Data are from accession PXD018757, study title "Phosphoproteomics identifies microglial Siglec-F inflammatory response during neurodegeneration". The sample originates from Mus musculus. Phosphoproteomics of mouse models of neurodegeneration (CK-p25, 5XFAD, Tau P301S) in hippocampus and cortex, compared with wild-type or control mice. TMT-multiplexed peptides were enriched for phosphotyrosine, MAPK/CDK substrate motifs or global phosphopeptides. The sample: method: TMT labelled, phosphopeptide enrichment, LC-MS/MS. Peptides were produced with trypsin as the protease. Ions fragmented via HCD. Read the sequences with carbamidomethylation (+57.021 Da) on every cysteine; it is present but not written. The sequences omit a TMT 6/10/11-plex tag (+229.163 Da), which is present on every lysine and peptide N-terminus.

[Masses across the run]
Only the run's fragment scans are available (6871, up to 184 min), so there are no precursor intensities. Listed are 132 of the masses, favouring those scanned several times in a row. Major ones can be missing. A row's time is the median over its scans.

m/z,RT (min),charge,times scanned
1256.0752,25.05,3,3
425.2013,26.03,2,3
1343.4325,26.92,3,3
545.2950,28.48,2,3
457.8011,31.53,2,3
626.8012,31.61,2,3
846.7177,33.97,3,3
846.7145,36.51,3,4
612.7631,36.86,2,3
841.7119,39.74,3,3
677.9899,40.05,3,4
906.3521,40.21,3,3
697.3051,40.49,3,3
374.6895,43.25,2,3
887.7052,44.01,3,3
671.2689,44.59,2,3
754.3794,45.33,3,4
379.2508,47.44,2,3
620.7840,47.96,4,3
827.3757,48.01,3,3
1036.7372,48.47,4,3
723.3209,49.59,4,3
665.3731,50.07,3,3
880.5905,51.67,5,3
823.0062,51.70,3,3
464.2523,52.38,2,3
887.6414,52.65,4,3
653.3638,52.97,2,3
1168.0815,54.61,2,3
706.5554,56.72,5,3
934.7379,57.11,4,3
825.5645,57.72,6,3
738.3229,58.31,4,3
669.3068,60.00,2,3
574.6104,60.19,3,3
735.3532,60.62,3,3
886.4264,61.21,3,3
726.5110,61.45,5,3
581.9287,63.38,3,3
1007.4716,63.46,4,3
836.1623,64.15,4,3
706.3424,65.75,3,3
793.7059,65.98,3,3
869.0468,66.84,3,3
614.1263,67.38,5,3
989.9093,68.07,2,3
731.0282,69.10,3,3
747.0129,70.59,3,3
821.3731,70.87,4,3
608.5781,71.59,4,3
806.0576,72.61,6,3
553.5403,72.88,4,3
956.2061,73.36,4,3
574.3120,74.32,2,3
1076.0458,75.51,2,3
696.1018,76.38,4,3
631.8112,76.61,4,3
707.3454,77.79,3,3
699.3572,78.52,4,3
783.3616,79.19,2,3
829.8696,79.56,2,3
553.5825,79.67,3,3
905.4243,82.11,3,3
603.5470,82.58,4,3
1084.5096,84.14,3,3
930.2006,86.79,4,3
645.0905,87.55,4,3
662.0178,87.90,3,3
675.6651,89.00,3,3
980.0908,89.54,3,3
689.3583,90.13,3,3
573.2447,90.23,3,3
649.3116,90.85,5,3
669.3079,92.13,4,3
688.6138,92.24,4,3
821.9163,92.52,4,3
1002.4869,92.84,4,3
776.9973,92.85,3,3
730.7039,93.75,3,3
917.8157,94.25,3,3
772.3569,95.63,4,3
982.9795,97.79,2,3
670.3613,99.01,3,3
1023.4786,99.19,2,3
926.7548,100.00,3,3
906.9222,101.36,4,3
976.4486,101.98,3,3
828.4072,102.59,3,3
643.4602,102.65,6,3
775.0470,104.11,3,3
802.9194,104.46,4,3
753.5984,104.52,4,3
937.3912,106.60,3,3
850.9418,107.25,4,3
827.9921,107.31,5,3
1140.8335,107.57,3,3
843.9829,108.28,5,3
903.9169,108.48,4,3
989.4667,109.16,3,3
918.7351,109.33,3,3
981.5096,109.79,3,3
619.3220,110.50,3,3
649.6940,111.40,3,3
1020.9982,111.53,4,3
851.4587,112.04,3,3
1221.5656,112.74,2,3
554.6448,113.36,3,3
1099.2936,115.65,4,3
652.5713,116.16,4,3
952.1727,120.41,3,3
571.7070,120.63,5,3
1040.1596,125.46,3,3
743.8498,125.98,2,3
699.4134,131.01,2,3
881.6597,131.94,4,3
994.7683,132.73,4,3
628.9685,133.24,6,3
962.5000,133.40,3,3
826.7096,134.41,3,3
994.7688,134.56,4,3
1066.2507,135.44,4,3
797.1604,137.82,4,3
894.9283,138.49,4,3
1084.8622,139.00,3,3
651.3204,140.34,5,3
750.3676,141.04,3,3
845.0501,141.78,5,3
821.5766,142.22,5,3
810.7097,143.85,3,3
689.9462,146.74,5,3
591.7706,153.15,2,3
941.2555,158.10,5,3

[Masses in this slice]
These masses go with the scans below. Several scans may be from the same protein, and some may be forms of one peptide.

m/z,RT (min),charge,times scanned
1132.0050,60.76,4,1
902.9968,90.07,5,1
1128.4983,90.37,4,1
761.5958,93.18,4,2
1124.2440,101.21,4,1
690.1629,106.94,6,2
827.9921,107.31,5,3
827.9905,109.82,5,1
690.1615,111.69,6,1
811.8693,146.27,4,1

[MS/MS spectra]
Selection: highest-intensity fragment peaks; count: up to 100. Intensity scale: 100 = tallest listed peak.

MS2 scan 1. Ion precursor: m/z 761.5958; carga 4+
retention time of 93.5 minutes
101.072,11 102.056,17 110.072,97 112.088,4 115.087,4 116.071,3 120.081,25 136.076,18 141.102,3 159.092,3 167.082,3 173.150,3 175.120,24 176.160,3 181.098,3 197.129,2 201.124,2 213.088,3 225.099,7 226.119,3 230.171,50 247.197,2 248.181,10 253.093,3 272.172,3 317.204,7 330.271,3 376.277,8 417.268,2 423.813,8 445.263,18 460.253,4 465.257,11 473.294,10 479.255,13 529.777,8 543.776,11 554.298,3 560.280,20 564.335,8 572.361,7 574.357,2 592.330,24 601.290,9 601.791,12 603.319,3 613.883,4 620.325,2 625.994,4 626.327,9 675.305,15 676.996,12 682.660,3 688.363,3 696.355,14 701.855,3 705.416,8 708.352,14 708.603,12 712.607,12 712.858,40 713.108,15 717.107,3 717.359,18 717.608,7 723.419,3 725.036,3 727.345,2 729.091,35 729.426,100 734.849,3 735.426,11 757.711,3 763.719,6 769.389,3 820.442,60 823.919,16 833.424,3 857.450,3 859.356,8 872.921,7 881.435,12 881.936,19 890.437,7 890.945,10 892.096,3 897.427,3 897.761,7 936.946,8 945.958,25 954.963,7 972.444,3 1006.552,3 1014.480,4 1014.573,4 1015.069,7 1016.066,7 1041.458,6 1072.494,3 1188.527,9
What each peak is: [(175.12, "y1 +R"), (560.28, "y4 +QQE"), (675.31, "y5 +D"), (317.20, "b1 +S"), (445.26, "b2 +Q"), (592.33, "b3 +F"), (705.42, "b4 +L"), (820.44, "b5 +D"), (479.26, "b6 2+ +H"), (543.78, "b7 2+ +E"), (601.29, "b8 2+ +D"), (696.36, "b13 3+"), (859.36, "y7-H3PO4"), (972.44, "y8-H3PO4"), (417.27, "a2"), (564.34, "a3"), (101.07, "immonium Q"), (102.06, "immonium E"), (110.07, "immonium H"), (112.09, "immonium R-NH3"), (120.08, "immonium F"), (230.17, "intact tag"), (601.79, "b8 2+ iso1")]
Candidate sequences:
* SQFLDHEDTKFS[Phospho]LS[Phospho]DDQQER (80%)
* SQFLDHEDT[Phospho]KFSLS[Phospho]DDQQER (15%)
Protein: Ankyrin repeat domain-containing protein 11 (Ankrd11, E9Q4F7)

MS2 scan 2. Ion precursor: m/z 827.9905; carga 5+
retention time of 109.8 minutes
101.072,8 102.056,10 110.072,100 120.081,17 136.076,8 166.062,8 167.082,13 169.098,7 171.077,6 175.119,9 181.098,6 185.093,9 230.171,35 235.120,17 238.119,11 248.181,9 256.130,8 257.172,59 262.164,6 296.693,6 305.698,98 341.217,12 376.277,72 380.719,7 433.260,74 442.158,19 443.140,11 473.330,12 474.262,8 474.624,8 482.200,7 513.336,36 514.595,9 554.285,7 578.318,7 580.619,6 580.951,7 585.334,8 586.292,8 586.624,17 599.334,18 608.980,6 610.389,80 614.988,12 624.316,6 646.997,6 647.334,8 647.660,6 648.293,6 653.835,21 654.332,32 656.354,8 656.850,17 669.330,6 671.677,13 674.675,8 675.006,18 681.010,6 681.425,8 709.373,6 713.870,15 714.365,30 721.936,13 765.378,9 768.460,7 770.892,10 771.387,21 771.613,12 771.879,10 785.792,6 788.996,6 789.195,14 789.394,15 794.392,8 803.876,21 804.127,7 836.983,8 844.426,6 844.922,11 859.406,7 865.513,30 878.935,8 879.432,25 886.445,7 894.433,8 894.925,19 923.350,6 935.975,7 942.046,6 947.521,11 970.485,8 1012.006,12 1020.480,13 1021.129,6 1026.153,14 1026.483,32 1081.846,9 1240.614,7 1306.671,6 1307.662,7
What each peak is: [(376.28, "y1 +K"), (513.34, "y2 +H"), (257.17, "y2 2+"), (610.39, "y3 +P"), (305.70, "y3 2+"), (681.43, "y4 +A"), (341.22, "y4 2+"), (768.46, "y5 +S"), (865.51, "y6 +P"), (433.26, "y6 2+"), (1306.67, "y10"), (653.84, "y10 2+"), (794.39, "y13 2+ +GSH"), (894.43, "y15 2+ +AE"), (947.52, "b6"), (474.26, "b6 2+"), (599.33, "b8 2+ +LH"), (656.35, "b9 2+ +N"), (713.87, "b10 2+ +D"), (770.89, "b11 2+ +N"), (844.43, "b12 2+ +F"), (878.94, "b13-H3PO4 2+"), (167.08, "int PS-H2O"), (169.10, "int AP"), (185.09, "int PS"), (235.12, "int HP"), (238.12, "int PSA-H2O"), (256.13, "int PSA"), (442.16, "int PNDD"), (102.06, "immonium E"), (110.07, "immonium H"), (120.08, "immonium F"), (230.17, "intact tag"), (654.33, "y10 2+ iso1"), (844.92, "b12 2+ iso1")]
Candidate sequences:
* FRTPSELHNDNFS[Phospho]LS[Phospho]TIAEGSHPNDDPSAPHK (60%)
* FRTPSELHNDNFS[Phospho]LST[Phospho]IAEGSHPNDDPSAPHK (30%)
Protein: Isoform 2 of Chondroitin sulfate proteoglycan 5 (Cspg5, Q71M36-2)

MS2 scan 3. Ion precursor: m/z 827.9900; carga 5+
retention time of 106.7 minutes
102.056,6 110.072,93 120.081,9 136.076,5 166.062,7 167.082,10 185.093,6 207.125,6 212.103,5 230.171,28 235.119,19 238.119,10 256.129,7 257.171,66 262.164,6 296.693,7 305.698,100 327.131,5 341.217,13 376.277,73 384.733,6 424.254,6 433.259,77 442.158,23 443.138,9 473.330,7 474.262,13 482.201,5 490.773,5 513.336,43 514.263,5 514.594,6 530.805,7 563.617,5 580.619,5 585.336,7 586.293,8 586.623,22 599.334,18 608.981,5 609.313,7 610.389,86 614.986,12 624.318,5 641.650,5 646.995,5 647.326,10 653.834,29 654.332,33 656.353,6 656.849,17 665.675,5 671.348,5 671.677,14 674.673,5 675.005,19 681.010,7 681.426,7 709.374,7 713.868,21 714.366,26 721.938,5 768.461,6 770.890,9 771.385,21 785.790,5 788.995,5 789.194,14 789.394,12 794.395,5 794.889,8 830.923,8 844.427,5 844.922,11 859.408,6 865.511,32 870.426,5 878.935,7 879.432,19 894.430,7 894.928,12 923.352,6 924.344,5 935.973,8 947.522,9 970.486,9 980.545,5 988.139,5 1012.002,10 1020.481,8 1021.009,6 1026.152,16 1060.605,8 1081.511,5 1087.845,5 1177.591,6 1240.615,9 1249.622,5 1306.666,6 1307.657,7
What each peak is: [(376.28, "y1 +K"), (513.34, "y2 +H"), (257.17, "y2 2+"), (610.39, "y3 +P"), (305.70, "y3 2+"), (681.43, "y4 +A"), (341.22, "y4 2+"), (768.46, "y5 +S"), (384.73, "y5 2+"), (865.51, "y6 +P"), (433.26, "y6 2+"), (980.55, "y7 +D"), (490.77, "y7 2+"), (1306.67, "y10 +PND"), (653.83, "y10 2+"), (794.40, "y13 2+ +GSH"), (894.43, "y15 2+ +AE"), (947.52, "b6"), (474.26, "b6 2+"), (1060.61, "b7 +L"), (530.81, "b7 2+"), (599.33, "b8 2+ +H"), (656.35, "b9 2+ +N"), (713.87, "b10 2+ +D"), (770.89, "b11 2+ +N"), (514.26, "b11 3+"), (844.43, "b12 2+ +F"), (424.25, "y6-H2O 2+"), (878.94, "b13-H3PO4 2+"), (167.08, "int PS-H2O"), (185.09, "int PS"), (207.13, "int HP-CO"), (212.10, "int PN"), (235.12, "int HP"), (238.12, "int PSA-H2O"), (256.13, "int PSA"), (327.13, "int PND"), (442.16, "int PNDD"), (102.06, "immonium E"), (110.07, "immonium H"), (120.08, "immonium F"), (230.17, "intact tag"), (514.59, "b11 3+ iso1"), (654.33, "y10 2+ iso1"), (714.37, "b10 2+ iso1"), (894.93, "y15 2+ iso1")]
Candidate sequences:
* FRTPSELHNDNFS[Phospho]LS[Phospho]TIAEGSHPNDDPSAPHK (60%)
* FRTPSELHNDNFS[Phospho]LST[Phospho]IAEGSHPNDDPSAPHK (30%)
* FRTPSELHNDNFS[Phospho]LSTIAEGS[Phospho]HPNDDPSAPHK (5%)
Protein: Isoform 2 of Chondroitin sulfate proteoglycan 5 (Cspg5, Q71M36-2)

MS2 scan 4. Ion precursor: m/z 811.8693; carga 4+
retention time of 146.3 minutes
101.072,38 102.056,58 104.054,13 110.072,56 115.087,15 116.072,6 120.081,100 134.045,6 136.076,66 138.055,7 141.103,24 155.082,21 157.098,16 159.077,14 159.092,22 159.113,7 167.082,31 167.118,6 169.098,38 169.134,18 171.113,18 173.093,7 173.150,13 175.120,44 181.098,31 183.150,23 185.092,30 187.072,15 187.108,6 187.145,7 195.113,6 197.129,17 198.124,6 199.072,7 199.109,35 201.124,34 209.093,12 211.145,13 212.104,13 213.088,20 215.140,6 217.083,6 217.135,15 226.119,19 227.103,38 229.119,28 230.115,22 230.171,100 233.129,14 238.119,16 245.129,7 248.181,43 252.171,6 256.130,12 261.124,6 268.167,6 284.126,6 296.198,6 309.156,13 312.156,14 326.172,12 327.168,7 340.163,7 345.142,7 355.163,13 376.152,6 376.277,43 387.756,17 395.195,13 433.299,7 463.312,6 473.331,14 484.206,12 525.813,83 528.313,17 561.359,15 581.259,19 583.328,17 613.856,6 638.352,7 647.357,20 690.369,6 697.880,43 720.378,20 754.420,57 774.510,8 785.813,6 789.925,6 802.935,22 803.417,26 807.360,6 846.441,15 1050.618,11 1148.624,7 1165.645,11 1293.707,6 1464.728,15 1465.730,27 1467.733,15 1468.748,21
What each peak is: none
Candidate sequences: none found

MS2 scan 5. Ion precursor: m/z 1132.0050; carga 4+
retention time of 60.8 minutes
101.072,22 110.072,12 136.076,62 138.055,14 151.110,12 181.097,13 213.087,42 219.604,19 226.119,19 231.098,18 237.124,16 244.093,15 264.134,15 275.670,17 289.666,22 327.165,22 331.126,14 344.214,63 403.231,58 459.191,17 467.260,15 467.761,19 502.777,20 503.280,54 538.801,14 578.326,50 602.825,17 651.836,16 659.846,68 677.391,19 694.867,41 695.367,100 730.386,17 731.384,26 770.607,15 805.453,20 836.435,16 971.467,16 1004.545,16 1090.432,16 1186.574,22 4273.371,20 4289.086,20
What each peak is: [(344.21, "b1 +N"), (578.33, "b3 +PH"), (289.67, "b3 2+"), (677.39, "b4 +V"), (805.45, "b5 +Q"), (403.23, "b5 2+"), (467.26, "b6 2+ +Q"), (1004.55, "b7 +A"), (502.78, "b7 2+"), (694.87, "b11 2+"), (730.39, "b12 2+ +A"), (327.17, "int PQT"), (331.13, "int SNE"), (101.07, "immonium Q"), (110.07, "immonium H"), (136.08, "immonium Y")]
Candidate sequences:
* NPHVQQAAQNAAM[Oxidation]GAAQGAM[Oxidation]NQPQTQYSAT[Phospho]PNYTYSNEM (10%)
* NPHVQQAAQNAAM[Oxidation]GAAQGAM[Oxidation]NQPQTQYSATPNYTY[Phospho]SNEM (10%)
* NPHVQQAAQNAAM[Oxidation]GAAQGAM[Oxidation]NQPQTQY[Phospho]SATPNYTYSNEM (10%)
* NPHVQQAAQNAAM[Oxidation]GAAQGAM[Oxidation]NQPQTQYSATPNY[Phospho]TYSNEM (10%)
Protein: Secretory carrier-associated membrane protein 5 (Scamp5, Q9JKD3), if the peptide is right

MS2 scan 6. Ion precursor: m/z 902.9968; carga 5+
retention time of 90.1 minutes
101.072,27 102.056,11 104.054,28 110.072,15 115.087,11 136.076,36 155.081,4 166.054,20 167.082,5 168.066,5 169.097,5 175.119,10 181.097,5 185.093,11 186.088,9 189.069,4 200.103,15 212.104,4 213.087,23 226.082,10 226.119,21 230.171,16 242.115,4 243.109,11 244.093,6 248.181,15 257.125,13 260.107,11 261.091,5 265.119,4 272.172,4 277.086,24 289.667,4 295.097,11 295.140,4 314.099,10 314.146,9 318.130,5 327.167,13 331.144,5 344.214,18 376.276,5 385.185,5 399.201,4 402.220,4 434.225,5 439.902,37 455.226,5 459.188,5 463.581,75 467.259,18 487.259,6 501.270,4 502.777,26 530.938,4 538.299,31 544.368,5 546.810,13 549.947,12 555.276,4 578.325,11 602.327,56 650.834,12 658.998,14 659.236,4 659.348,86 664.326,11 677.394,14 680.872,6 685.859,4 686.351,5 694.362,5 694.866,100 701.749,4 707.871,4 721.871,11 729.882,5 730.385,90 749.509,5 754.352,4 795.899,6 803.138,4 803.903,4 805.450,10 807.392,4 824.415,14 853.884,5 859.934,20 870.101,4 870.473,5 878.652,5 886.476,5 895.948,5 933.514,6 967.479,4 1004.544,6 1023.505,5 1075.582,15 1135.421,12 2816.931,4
What each peak is: [(166.05, "y1 +M[Oxidation]"), (295.10, "y2 +E"), (659.24, "y5 +YSN"), (344.21, "b1 +N"), (578.33, "b3 +PH"), (289.67, "b3 2+"), (677.39, "b4 +V"), (805.45, "b5 +Q"), (933.51, "b6 +Q"), (467.26, "b6 2+"), (1004.54, "b7 +A"), (502.78, "b7 2+"), (1075.58, "b8 +A"), (538.30, "b8 2+"), (602.33, "b9 2+ +Q"), (659.35, "b10 2+ +N"), (694.87, "b11 2+ +A"), (730.39, "b12 2+ +A"), (795.90, "b13 2+ +M"), (824.42, "b14 2+ +G"), (859.93, "b15 2+ +A"), (1023.51, "b19 2+"), (277.09, "y2-H2O"), (650.83, "b10-NH3 2+"), (685.86, "b11-H2O 2+"), (686.35, "b11-NH3 2+"), (721.87, "b12-NH3 2+"), (186.09, "int NA"), (189.07, "int MG"), (200.10, "int QA"), (212.10, "int PN"), (226.08, "int NE-H2O"), (226.12, "int QP"), (243.11, "int QN"), (244.09, "int NE"), (257.13, "int QQ"), (260.11, "int AMG"), (265.12, "int YT"), (314.15, "int AQN"), (327.17, "int PQT"), (331.14, "int AAMG"), (385.19, "int AAQN"), (399.20, "int QQAA"), (455.23, "int QPQT"), (101.07, "immonium Q"), (102.06, "immonium E"), (104.05, "immonium M"), (110.07, "immonium H"), (136.08, "immonium Y"), (230.17, "intact tag")]
Candidate sequences:
* NPHVQQAAQNAAMGAAQGAMNQPQTQY[Phospho]SATPNYTYSNEM[Oxidation] at M+2 (30%)
* NPHVQQAAQNAAMGAAQGAMNQPQTQYSATPNY[Phospho]TYSNEM[Oxidation] at M+2 (25%)
* NPHVQQAAQNAAMGAAQGAMNQPQT[Phospho]QYSATPN[Deamidated]YTYSNEM[Oxidation] at M+1 (15%)
* NPHVQQAAQNAAMGAAQGAMNQPQTQYSAT[Phospho]PNYTYSNEM[Oxidation] at M+2 (10%)
Protein: Secretory carrier-associated membrane protein 5 (Scamp5, Q9JKD3), if the peptide is right

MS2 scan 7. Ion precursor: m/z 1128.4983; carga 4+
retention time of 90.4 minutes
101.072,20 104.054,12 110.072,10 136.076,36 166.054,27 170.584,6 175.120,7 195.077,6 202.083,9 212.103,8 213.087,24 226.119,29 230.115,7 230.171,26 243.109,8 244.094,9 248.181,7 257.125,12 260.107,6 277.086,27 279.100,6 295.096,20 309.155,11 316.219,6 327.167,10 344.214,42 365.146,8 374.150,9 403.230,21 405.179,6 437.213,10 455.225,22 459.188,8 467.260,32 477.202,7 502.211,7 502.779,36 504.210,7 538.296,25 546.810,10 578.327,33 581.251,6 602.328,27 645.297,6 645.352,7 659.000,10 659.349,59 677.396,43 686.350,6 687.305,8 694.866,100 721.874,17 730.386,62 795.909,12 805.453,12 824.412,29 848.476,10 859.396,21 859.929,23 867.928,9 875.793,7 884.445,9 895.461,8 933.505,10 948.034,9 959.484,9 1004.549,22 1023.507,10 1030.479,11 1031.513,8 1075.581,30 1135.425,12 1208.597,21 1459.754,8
What each peak is: [(166.05, "y1 +M[Oxidation]"), (295.10, "y2 +E"), (1135.43, "y9"), (344.21, "b1 +N"), (578.33, "b3 +PH"), (677.40, "b4 +V"), (805.45, "b5 +Q"), (403.23, "b5 2+"), (933.51, "b6 +Q"), (467.26, "b6 2+"), (1004.55, "b7 +A"), (502.78, "b7 2+"), (1075.58, "b8 +A"), (538.30, "b8 2+"), (602.33, "b9 2+ +Q"), (659.35, "b10 2+ +N"), (694.87, "b11 2+ +A"), (1459.75, "b12 +A"), (730.39, "b12 2+"), (795.91, "b13 2+ +M"), (824.41, "b14 2+ +G"), (859.93, "b15 2+ +A"), (895.46, "b16 2+ +A"), (959.48, "b17 2+ +Q"), (1023.51, "b19 2+ +GA"), (277.09, "y2-H2O"), (686.35, "b11-NH3 2+"), (721.87, "b12-NH3 2+"), (316.22, "a1"), (202.08, "int SN"), (213.09, "int PN[Deamidated]"), (226.12, "int QP"), (243.11, "int QN"), (244.09, "int NE"), (257.13, "int QQ"), (260.11, "int AMG"), (279.10, "int N[Deamidated]Y"), (365.15, "int YSN"), (374.15, "int MNQ"), (477.20, "int TPN[Deamidated]Y"), (101.07, "immonium Q"), (104.05, "immonium M"), (110.07, "immonium H"), (136.08, "immonium Y"), (230.17, "intact tag")]
Candidate sequences:
* NPHVQQAAQNAAMGAAQGAMNQPQT[Phospho]QYSATPN[Deamidated]YTYSNEM[Oxidation] at M+1 (15%)
* NPHVQQAAQNAAMGAAQGAMNQPQT[Phospho]QYSATPNYTYSN[Deamidated]EM[Oxidation] at M+1 (15%)
* NPHVQQAAQNAAMGAAQGAMNQPQTQYSAT[Phospho]PNYTYSNEM[Oxidation] at M+2 (10%)
* NPHVQQAAQNAAMGAAQGAMNQPQTQY[Phospho]SATPNYTYSNEM[Oxidation] at M+2 (10%)
Protein: Secretory carrier-associated membrane protein 5 (Scamp5, Q9JKD3), if the peptide is right

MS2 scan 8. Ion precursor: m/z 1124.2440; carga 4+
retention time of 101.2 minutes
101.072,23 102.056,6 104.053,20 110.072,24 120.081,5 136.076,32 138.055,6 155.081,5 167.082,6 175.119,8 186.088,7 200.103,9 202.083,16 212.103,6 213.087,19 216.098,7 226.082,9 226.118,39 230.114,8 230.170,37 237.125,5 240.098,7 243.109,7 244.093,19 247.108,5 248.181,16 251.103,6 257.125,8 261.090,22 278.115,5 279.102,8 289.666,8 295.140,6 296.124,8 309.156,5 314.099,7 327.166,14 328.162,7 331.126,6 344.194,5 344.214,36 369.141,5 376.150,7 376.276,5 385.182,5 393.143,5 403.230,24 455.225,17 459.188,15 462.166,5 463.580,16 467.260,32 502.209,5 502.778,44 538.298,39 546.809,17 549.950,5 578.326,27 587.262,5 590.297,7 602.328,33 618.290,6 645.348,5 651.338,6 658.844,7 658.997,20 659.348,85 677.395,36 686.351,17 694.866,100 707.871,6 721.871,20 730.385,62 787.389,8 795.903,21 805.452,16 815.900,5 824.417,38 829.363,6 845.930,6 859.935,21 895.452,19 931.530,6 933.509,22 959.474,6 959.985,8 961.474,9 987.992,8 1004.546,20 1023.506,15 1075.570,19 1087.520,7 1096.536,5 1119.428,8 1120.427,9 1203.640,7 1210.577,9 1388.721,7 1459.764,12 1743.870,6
What each peak is: [(279.10, "y2 +EM"), (393.14, "y3 +N"), (1119.43, "y9"), (344.21, "b1 +N"), (578.33, "b3 +PH"), (289.67, "b3 2+"), (677.40, "b4 +V"), (805.45, "b5 +Q"), (403.23, "b5 2+"), (933.51, "b6 +Q"), (467.26, "b6 2+"), (1004.55, "b7 +A"), (502.78, "b7 2+"), (538.30, "b8 2+ +A"), (1203.64, "b9 +Q"), (602.33, "b9 2+"), (659.35, "b10 2+ +N"), (1388.72, "b11 +A"), (694.87, "b11 2+"), (1459.76, "b12 +A"), (730.39, "b12 2+"), (795.90, "b13 2+ +M"), (824.42, "b14 2+ +G"), (859.94, "b15 2+ +A"), (895.45, "b16 2+ +A"), (959.47, "b17 2+ +Q"), (987.99, "b18 2+ +G"), (1023.51, "b19 2+ +A"), (261.09, "y2-H2O"), (462.17, "y4-H2O"), (686.35, "b11-NH3 2+"), (721.87, "b12-NH3 2+"), (787.39, "b13-NH3 2+"), (815.90, "b14-NH3 2+"), (186.09, "int NA"), (200.10, "int QA"), (202.08, "int SN"), (213.09, "int PN[Deamidated]"), (216.10, "int NE-CO"), (226.08, "int NE-H2O"), (226.12, "int QP"), (243.11, "int QN"), (244.09, "int NE"), (251.10, "int YS"), (257.13, "int QQ"), (328.16, "int QQA"), (331.13, "int SNE"), (376.15, "int PN[Deamidated]Y"), (385.18, "int AAQN"), (101.07, "immonium Q"), (102.06, "immonium E"), (104.05, "immonium M"), (110.07, "immonium H"), (136.08, "immonium Y"), (230.17, "intact tag"), (1120.43, "y9 iso1")]
Candidate sequences:
* NPHVQQAAQNAAMGAAQGAMNQPQT[Phospho]QYSATPN[Deamidated]YTYSNEM (20%)
* NPHVQQAAQNAAMGAAQGAMNQPQTQYSAT[Phospho]PNYTYSNEM at M+1 (10%)
* NPHVQQAAQNAAMGAAQGAMN[Deamidated]QPQT[Phospho]QYSATPNYTYSNEM (10%)
* NPHVQQAAQNAAMGAAQGAMNQPQTQYSATPNYTY[Phospho]SNEM at M+1 (10%)
Protein: Secretory carrier-associated membrane protein 5 (Scamp5, Q9JKD3), if the peptide is right

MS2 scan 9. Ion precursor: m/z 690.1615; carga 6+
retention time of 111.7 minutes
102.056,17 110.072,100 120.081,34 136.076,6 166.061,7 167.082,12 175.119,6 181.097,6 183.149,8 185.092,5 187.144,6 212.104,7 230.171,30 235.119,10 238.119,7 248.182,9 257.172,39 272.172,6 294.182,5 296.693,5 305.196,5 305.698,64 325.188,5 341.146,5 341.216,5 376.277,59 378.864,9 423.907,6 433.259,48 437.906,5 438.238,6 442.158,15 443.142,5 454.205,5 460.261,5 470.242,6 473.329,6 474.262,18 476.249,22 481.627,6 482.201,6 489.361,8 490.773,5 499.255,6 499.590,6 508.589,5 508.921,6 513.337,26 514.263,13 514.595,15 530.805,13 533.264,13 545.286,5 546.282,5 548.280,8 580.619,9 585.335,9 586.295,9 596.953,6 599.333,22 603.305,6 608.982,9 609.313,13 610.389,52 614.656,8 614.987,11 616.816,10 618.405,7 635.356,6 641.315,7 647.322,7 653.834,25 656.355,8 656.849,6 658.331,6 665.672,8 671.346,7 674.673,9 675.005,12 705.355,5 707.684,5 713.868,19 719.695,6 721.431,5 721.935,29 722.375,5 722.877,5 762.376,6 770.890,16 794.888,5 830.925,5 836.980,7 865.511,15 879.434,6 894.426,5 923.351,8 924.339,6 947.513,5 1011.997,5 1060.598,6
What each peak is: [(376.28, "y1 +K"), (513.34, "y2 +H"), (257.17, "y2 2+"), (610.39, "y3 +P"), (305.70, "y3 2+"), (341.22, "y4 2+ +A"), (865.51, "y6 +PS"), (433.26, "y6 2+"), (490.77, "y7 2+ +D"), (653.83, "y10 2+ +PND"), (894.43, "y15 2+"), (947.51, "b6"), (474.26, "b6 2+"), (1060.60, "b7 +L"), (530.81, "b7 2+"), (599.33, "b8 2+ +H"), (656.36, "b9 2+ +N"), (437.91, "b9 3+"), (713.87, "b10 2+ +D"), (476.25, "b10 3+"), (770.89, "b11 2+ +N"), (514.26, "b11 3+"), (705.36, "b10-NH3 2+"), (762.38, "b11-NH3 2+"), (167.08, "int PS-H2O"), (185.09, "int PS"), (212.10, "int PN"), (235.12, "int HP"), (442.16, "int PNDD"), (102.06, "immonium E"), (110.07, "immonium H"), (120.08, "immonium F"), (230.17, "intact tag"), (438.24, "b9 3+ iso1"), (514.60, "b11 3+ iso1")]
Candidate sequences:
* FRTPSELHNDNFS[Phospho]LS[Phospho]TIAEGSHPNDDPSAPHK (30%)
* FRTPSELHNDNFSLS[Phospho]T[Phospho]IAEGSHPNDDPSAPHK (20%)
* FRTPSELHNDNFS[Phospho]LST[Phospho]IAEGSHPNDDPSAPHK (15%)
* FRTPSELHNDNFSLS[Phospho]TIAEGS[Phospho]HPNDDPSAPHK (10%)
Protein: Isoform 2 of Chondroitin sulfate proteoglycan 5 (Cspg5, Q71M36-2), if the peptide is right

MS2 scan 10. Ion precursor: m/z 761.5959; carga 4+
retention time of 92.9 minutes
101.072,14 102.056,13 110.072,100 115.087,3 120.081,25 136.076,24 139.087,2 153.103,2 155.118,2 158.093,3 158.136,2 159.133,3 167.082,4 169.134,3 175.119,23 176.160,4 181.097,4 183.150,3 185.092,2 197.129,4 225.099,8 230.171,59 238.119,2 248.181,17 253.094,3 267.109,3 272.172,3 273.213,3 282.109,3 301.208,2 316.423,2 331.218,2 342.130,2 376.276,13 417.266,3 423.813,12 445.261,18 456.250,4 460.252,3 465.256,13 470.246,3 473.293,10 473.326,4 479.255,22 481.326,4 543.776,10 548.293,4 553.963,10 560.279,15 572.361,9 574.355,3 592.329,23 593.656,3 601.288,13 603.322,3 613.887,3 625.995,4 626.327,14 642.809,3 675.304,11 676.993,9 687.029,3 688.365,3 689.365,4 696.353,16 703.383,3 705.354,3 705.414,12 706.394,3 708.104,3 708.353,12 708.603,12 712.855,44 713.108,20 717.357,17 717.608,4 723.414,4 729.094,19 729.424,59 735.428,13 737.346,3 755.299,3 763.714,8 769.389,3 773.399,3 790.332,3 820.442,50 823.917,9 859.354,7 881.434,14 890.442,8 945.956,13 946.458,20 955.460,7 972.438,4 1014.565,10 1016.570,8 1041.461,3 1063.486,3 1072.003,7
What each peak is: [(175.12, "y1 +R"), (560.28, "y4 +QQE"), (675.30, "y5 +D"), (790.33, "y6 +D"), (445.26, "b2 +SQ"), (592.33, "b3 +F"), (705.41, "b4 +L"), (820.44, "b5 +D"), (479.26, "b6 2+ +H"), (543.78, "b7 2+ +E"), (601.29, "b8 2+ +D"), (553.96, "b10 3+ +TK"), (696.35, "b13 3+ +FS[Phospho]L"), (158.09, "y1-NH3"), (859.35, "y7-H3PO4"), (972.44, "y8-H3PO4"), (470.25, "b6-H2O 2+"), (642.81, "b9-H2O 2+"), (417.27, "a2"), (703.38, "int EDTK"), (101.07, "immonium Q"), (102.06, "immonium E"), (110.07, "immonium H"), (120.08, "immonium F"), (230.17, "intact tag")]
Candidate sequences:
* SQFLDHEDTKFS[Phospho]LS[Phospho]DDQQER (50%)
* SQFLDHEDT[Phospho]KFSLS[Phospho]DDQQER (45%)
Protein: Ankyrin repeat domain-containing protein 11 (Ankrd11, E9Q4F7)

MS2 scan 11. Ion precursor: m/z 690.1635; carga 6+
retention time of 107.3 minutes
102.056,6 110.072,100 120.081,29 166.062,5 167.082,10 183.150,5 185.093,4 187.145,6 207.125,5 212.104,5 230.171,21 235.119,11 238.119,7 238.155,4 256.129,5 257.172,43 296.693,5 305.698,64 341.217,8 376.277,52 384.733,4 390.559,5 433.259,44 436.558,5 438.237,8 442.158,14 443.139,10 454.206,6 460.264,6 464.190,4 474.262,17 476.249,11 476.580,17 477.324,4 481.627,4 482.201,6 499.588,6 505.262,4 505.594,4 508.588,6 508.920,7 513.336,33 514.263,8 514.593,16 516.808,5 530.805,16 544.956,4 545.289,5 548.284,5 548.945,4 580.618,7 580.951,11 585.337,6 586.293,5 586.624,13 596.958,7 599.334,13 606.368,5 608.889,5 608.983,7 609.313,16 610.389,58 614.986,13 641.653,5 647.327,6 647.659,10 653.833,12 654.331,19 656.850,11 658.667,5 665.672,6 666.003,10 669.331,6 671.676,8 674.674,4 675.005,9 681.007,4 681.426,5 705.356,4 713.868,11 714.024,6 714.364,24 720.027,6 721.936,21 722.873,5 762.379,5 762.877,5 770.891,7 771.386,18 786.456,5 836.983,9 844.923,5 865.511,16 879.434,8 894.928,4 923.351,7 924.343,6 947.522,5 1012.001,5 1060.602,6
What each peak is: [(376.28, "y1 +K"), (513.34, "y2 +H"), (257.17, "y2 2+"), (610.39, "y3 +P"), (305.70, "y3 2+"), (681.43, "y4 +A"), (341.22, "y4 2+"), (384.73, "y5 2+ +S"), (865.51, "y6 +P"), (433.26, "y6 2+"), (548.28, "y8 2+ +DD"), (653.83, "y10 2+ +PN"), (947.52, "b6"), (474.26, "b6 2+"), (1060.60, "b7 +L"), (530.81, "b7 2+"), (599.33, "b8 2+ +H"), (713.87, "b10 2+ +ND"), (476.25, "b10 3+"), (770.89, "b11 2+ +N"), (514.26, "b11 3+"), (705.36, "b10-NH3 2+"), (762.38, "b11-NH3 2+"), (167.08, "int PS-H2O"), (185.09, "int PS"), (207.13, "int HP-CO"), (212.10, "int PN"), (235.12, "int HP"), (238.12, "int PSA-H2O"), (256.13, "int PSA"), (442.16, "int PNDD"), (464.19, "int HPND"), (102.06, "immonium E"), (110.07, "immonium H"), (120.08, "immonium F"), (230.17, "intact tag"), (476.58, "b10 3+ iso1"), (654.33, "y10 2+ iso1"), (762.88, "b11-NH3 2+ iso1")]
Candidate sequences:
* FRTPSELHNDNFS[Phospho]LS[Phospho]TIAEGSHPNDDPSAPHK (25%)
* FRTPSELHNDNFSLS[Phospho]T[Phospho]IAEGSHPNDDPSAPHK (15%)
* FRTPSELHNDNFSLS[Phospho]TIAEGS[Phospho]HPNDDPSAPHK (15%)
* FRTPSELHNDNFS[Phospho]LST[Phospho]IAEGSHPNDDPSAPHK (10%)
Protein: Isoform 2 of Chondroitin sulfate proteoglycan 5 (Cspg5, Q71M36-2), if the peptide is right

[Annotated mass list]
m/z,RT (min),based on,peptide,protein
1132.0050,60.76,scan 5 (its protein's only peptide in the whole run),NPHVQQAAQNAAM[Oxidation]GAAQGAM[Oxidation]NQPQTQYSAT[Phospho]PNYTYSNEM (only a guess),"Scamp5, if the peptide is right (rests on one peptide)"
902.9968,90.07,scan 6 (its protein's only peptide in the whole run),NPHVQQAAQNAAMGAAQGAMNQPQTQY[Phospho]SATPNYTYSNEM[Oxidation] at M+2 (only a guess),"Scamp5, if the peptide is right (rests on one peptide)"
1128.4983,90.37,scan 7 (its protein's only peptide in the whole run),NPHVQQAAQNAAMGAAQGAMNQPQT[Phospho]QYSATPN[Deamidated]YTYSNEM[Oxidation] at M+1 (only a guess),"Scamp5, if the peptide is right (rests on one peptide)"
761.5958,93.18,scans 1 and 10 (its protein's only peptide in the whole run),SQFLDHEDTKFS[Phospho]LS[Phospho]DDQQER (site uncertain),Ankrd11 (rests on one peptide)
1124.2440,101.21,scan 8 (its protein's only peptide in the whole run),NPHVQQAAQNAAMGAAQGAMNQPQT[Phospho]QYSATPN[Deamidated]YTYSNEM (only a guess),"Scamp5, if the peptide is right (rests on one peptide)"
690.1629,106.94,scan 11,FRTPSELHNDNFS[Phospho]LS[Phospho]TIAEGSHPNDDPSAPHK (only a guess),"Cspg5, if the peptide is right"
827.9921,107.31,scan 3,FRTPSELHNDNFS[Phospho]LS[Phospho]TIAEGSHPNDDPSAPHK (site uncertain),Cspg5
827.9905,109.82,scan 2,FRTPSELHNDNFS[Phospho]LS[Phospho]TIAEGSHPNDDPSAPHK (site uncertain),Cspg5
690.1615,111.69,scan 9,FRTPSELHNDNFS[Phospho]LS[Phospho]TIAEGSHPNDDPSAPHK (only a guess),"Cspg5, if the peptide is right"
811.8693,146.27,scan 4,unknown,-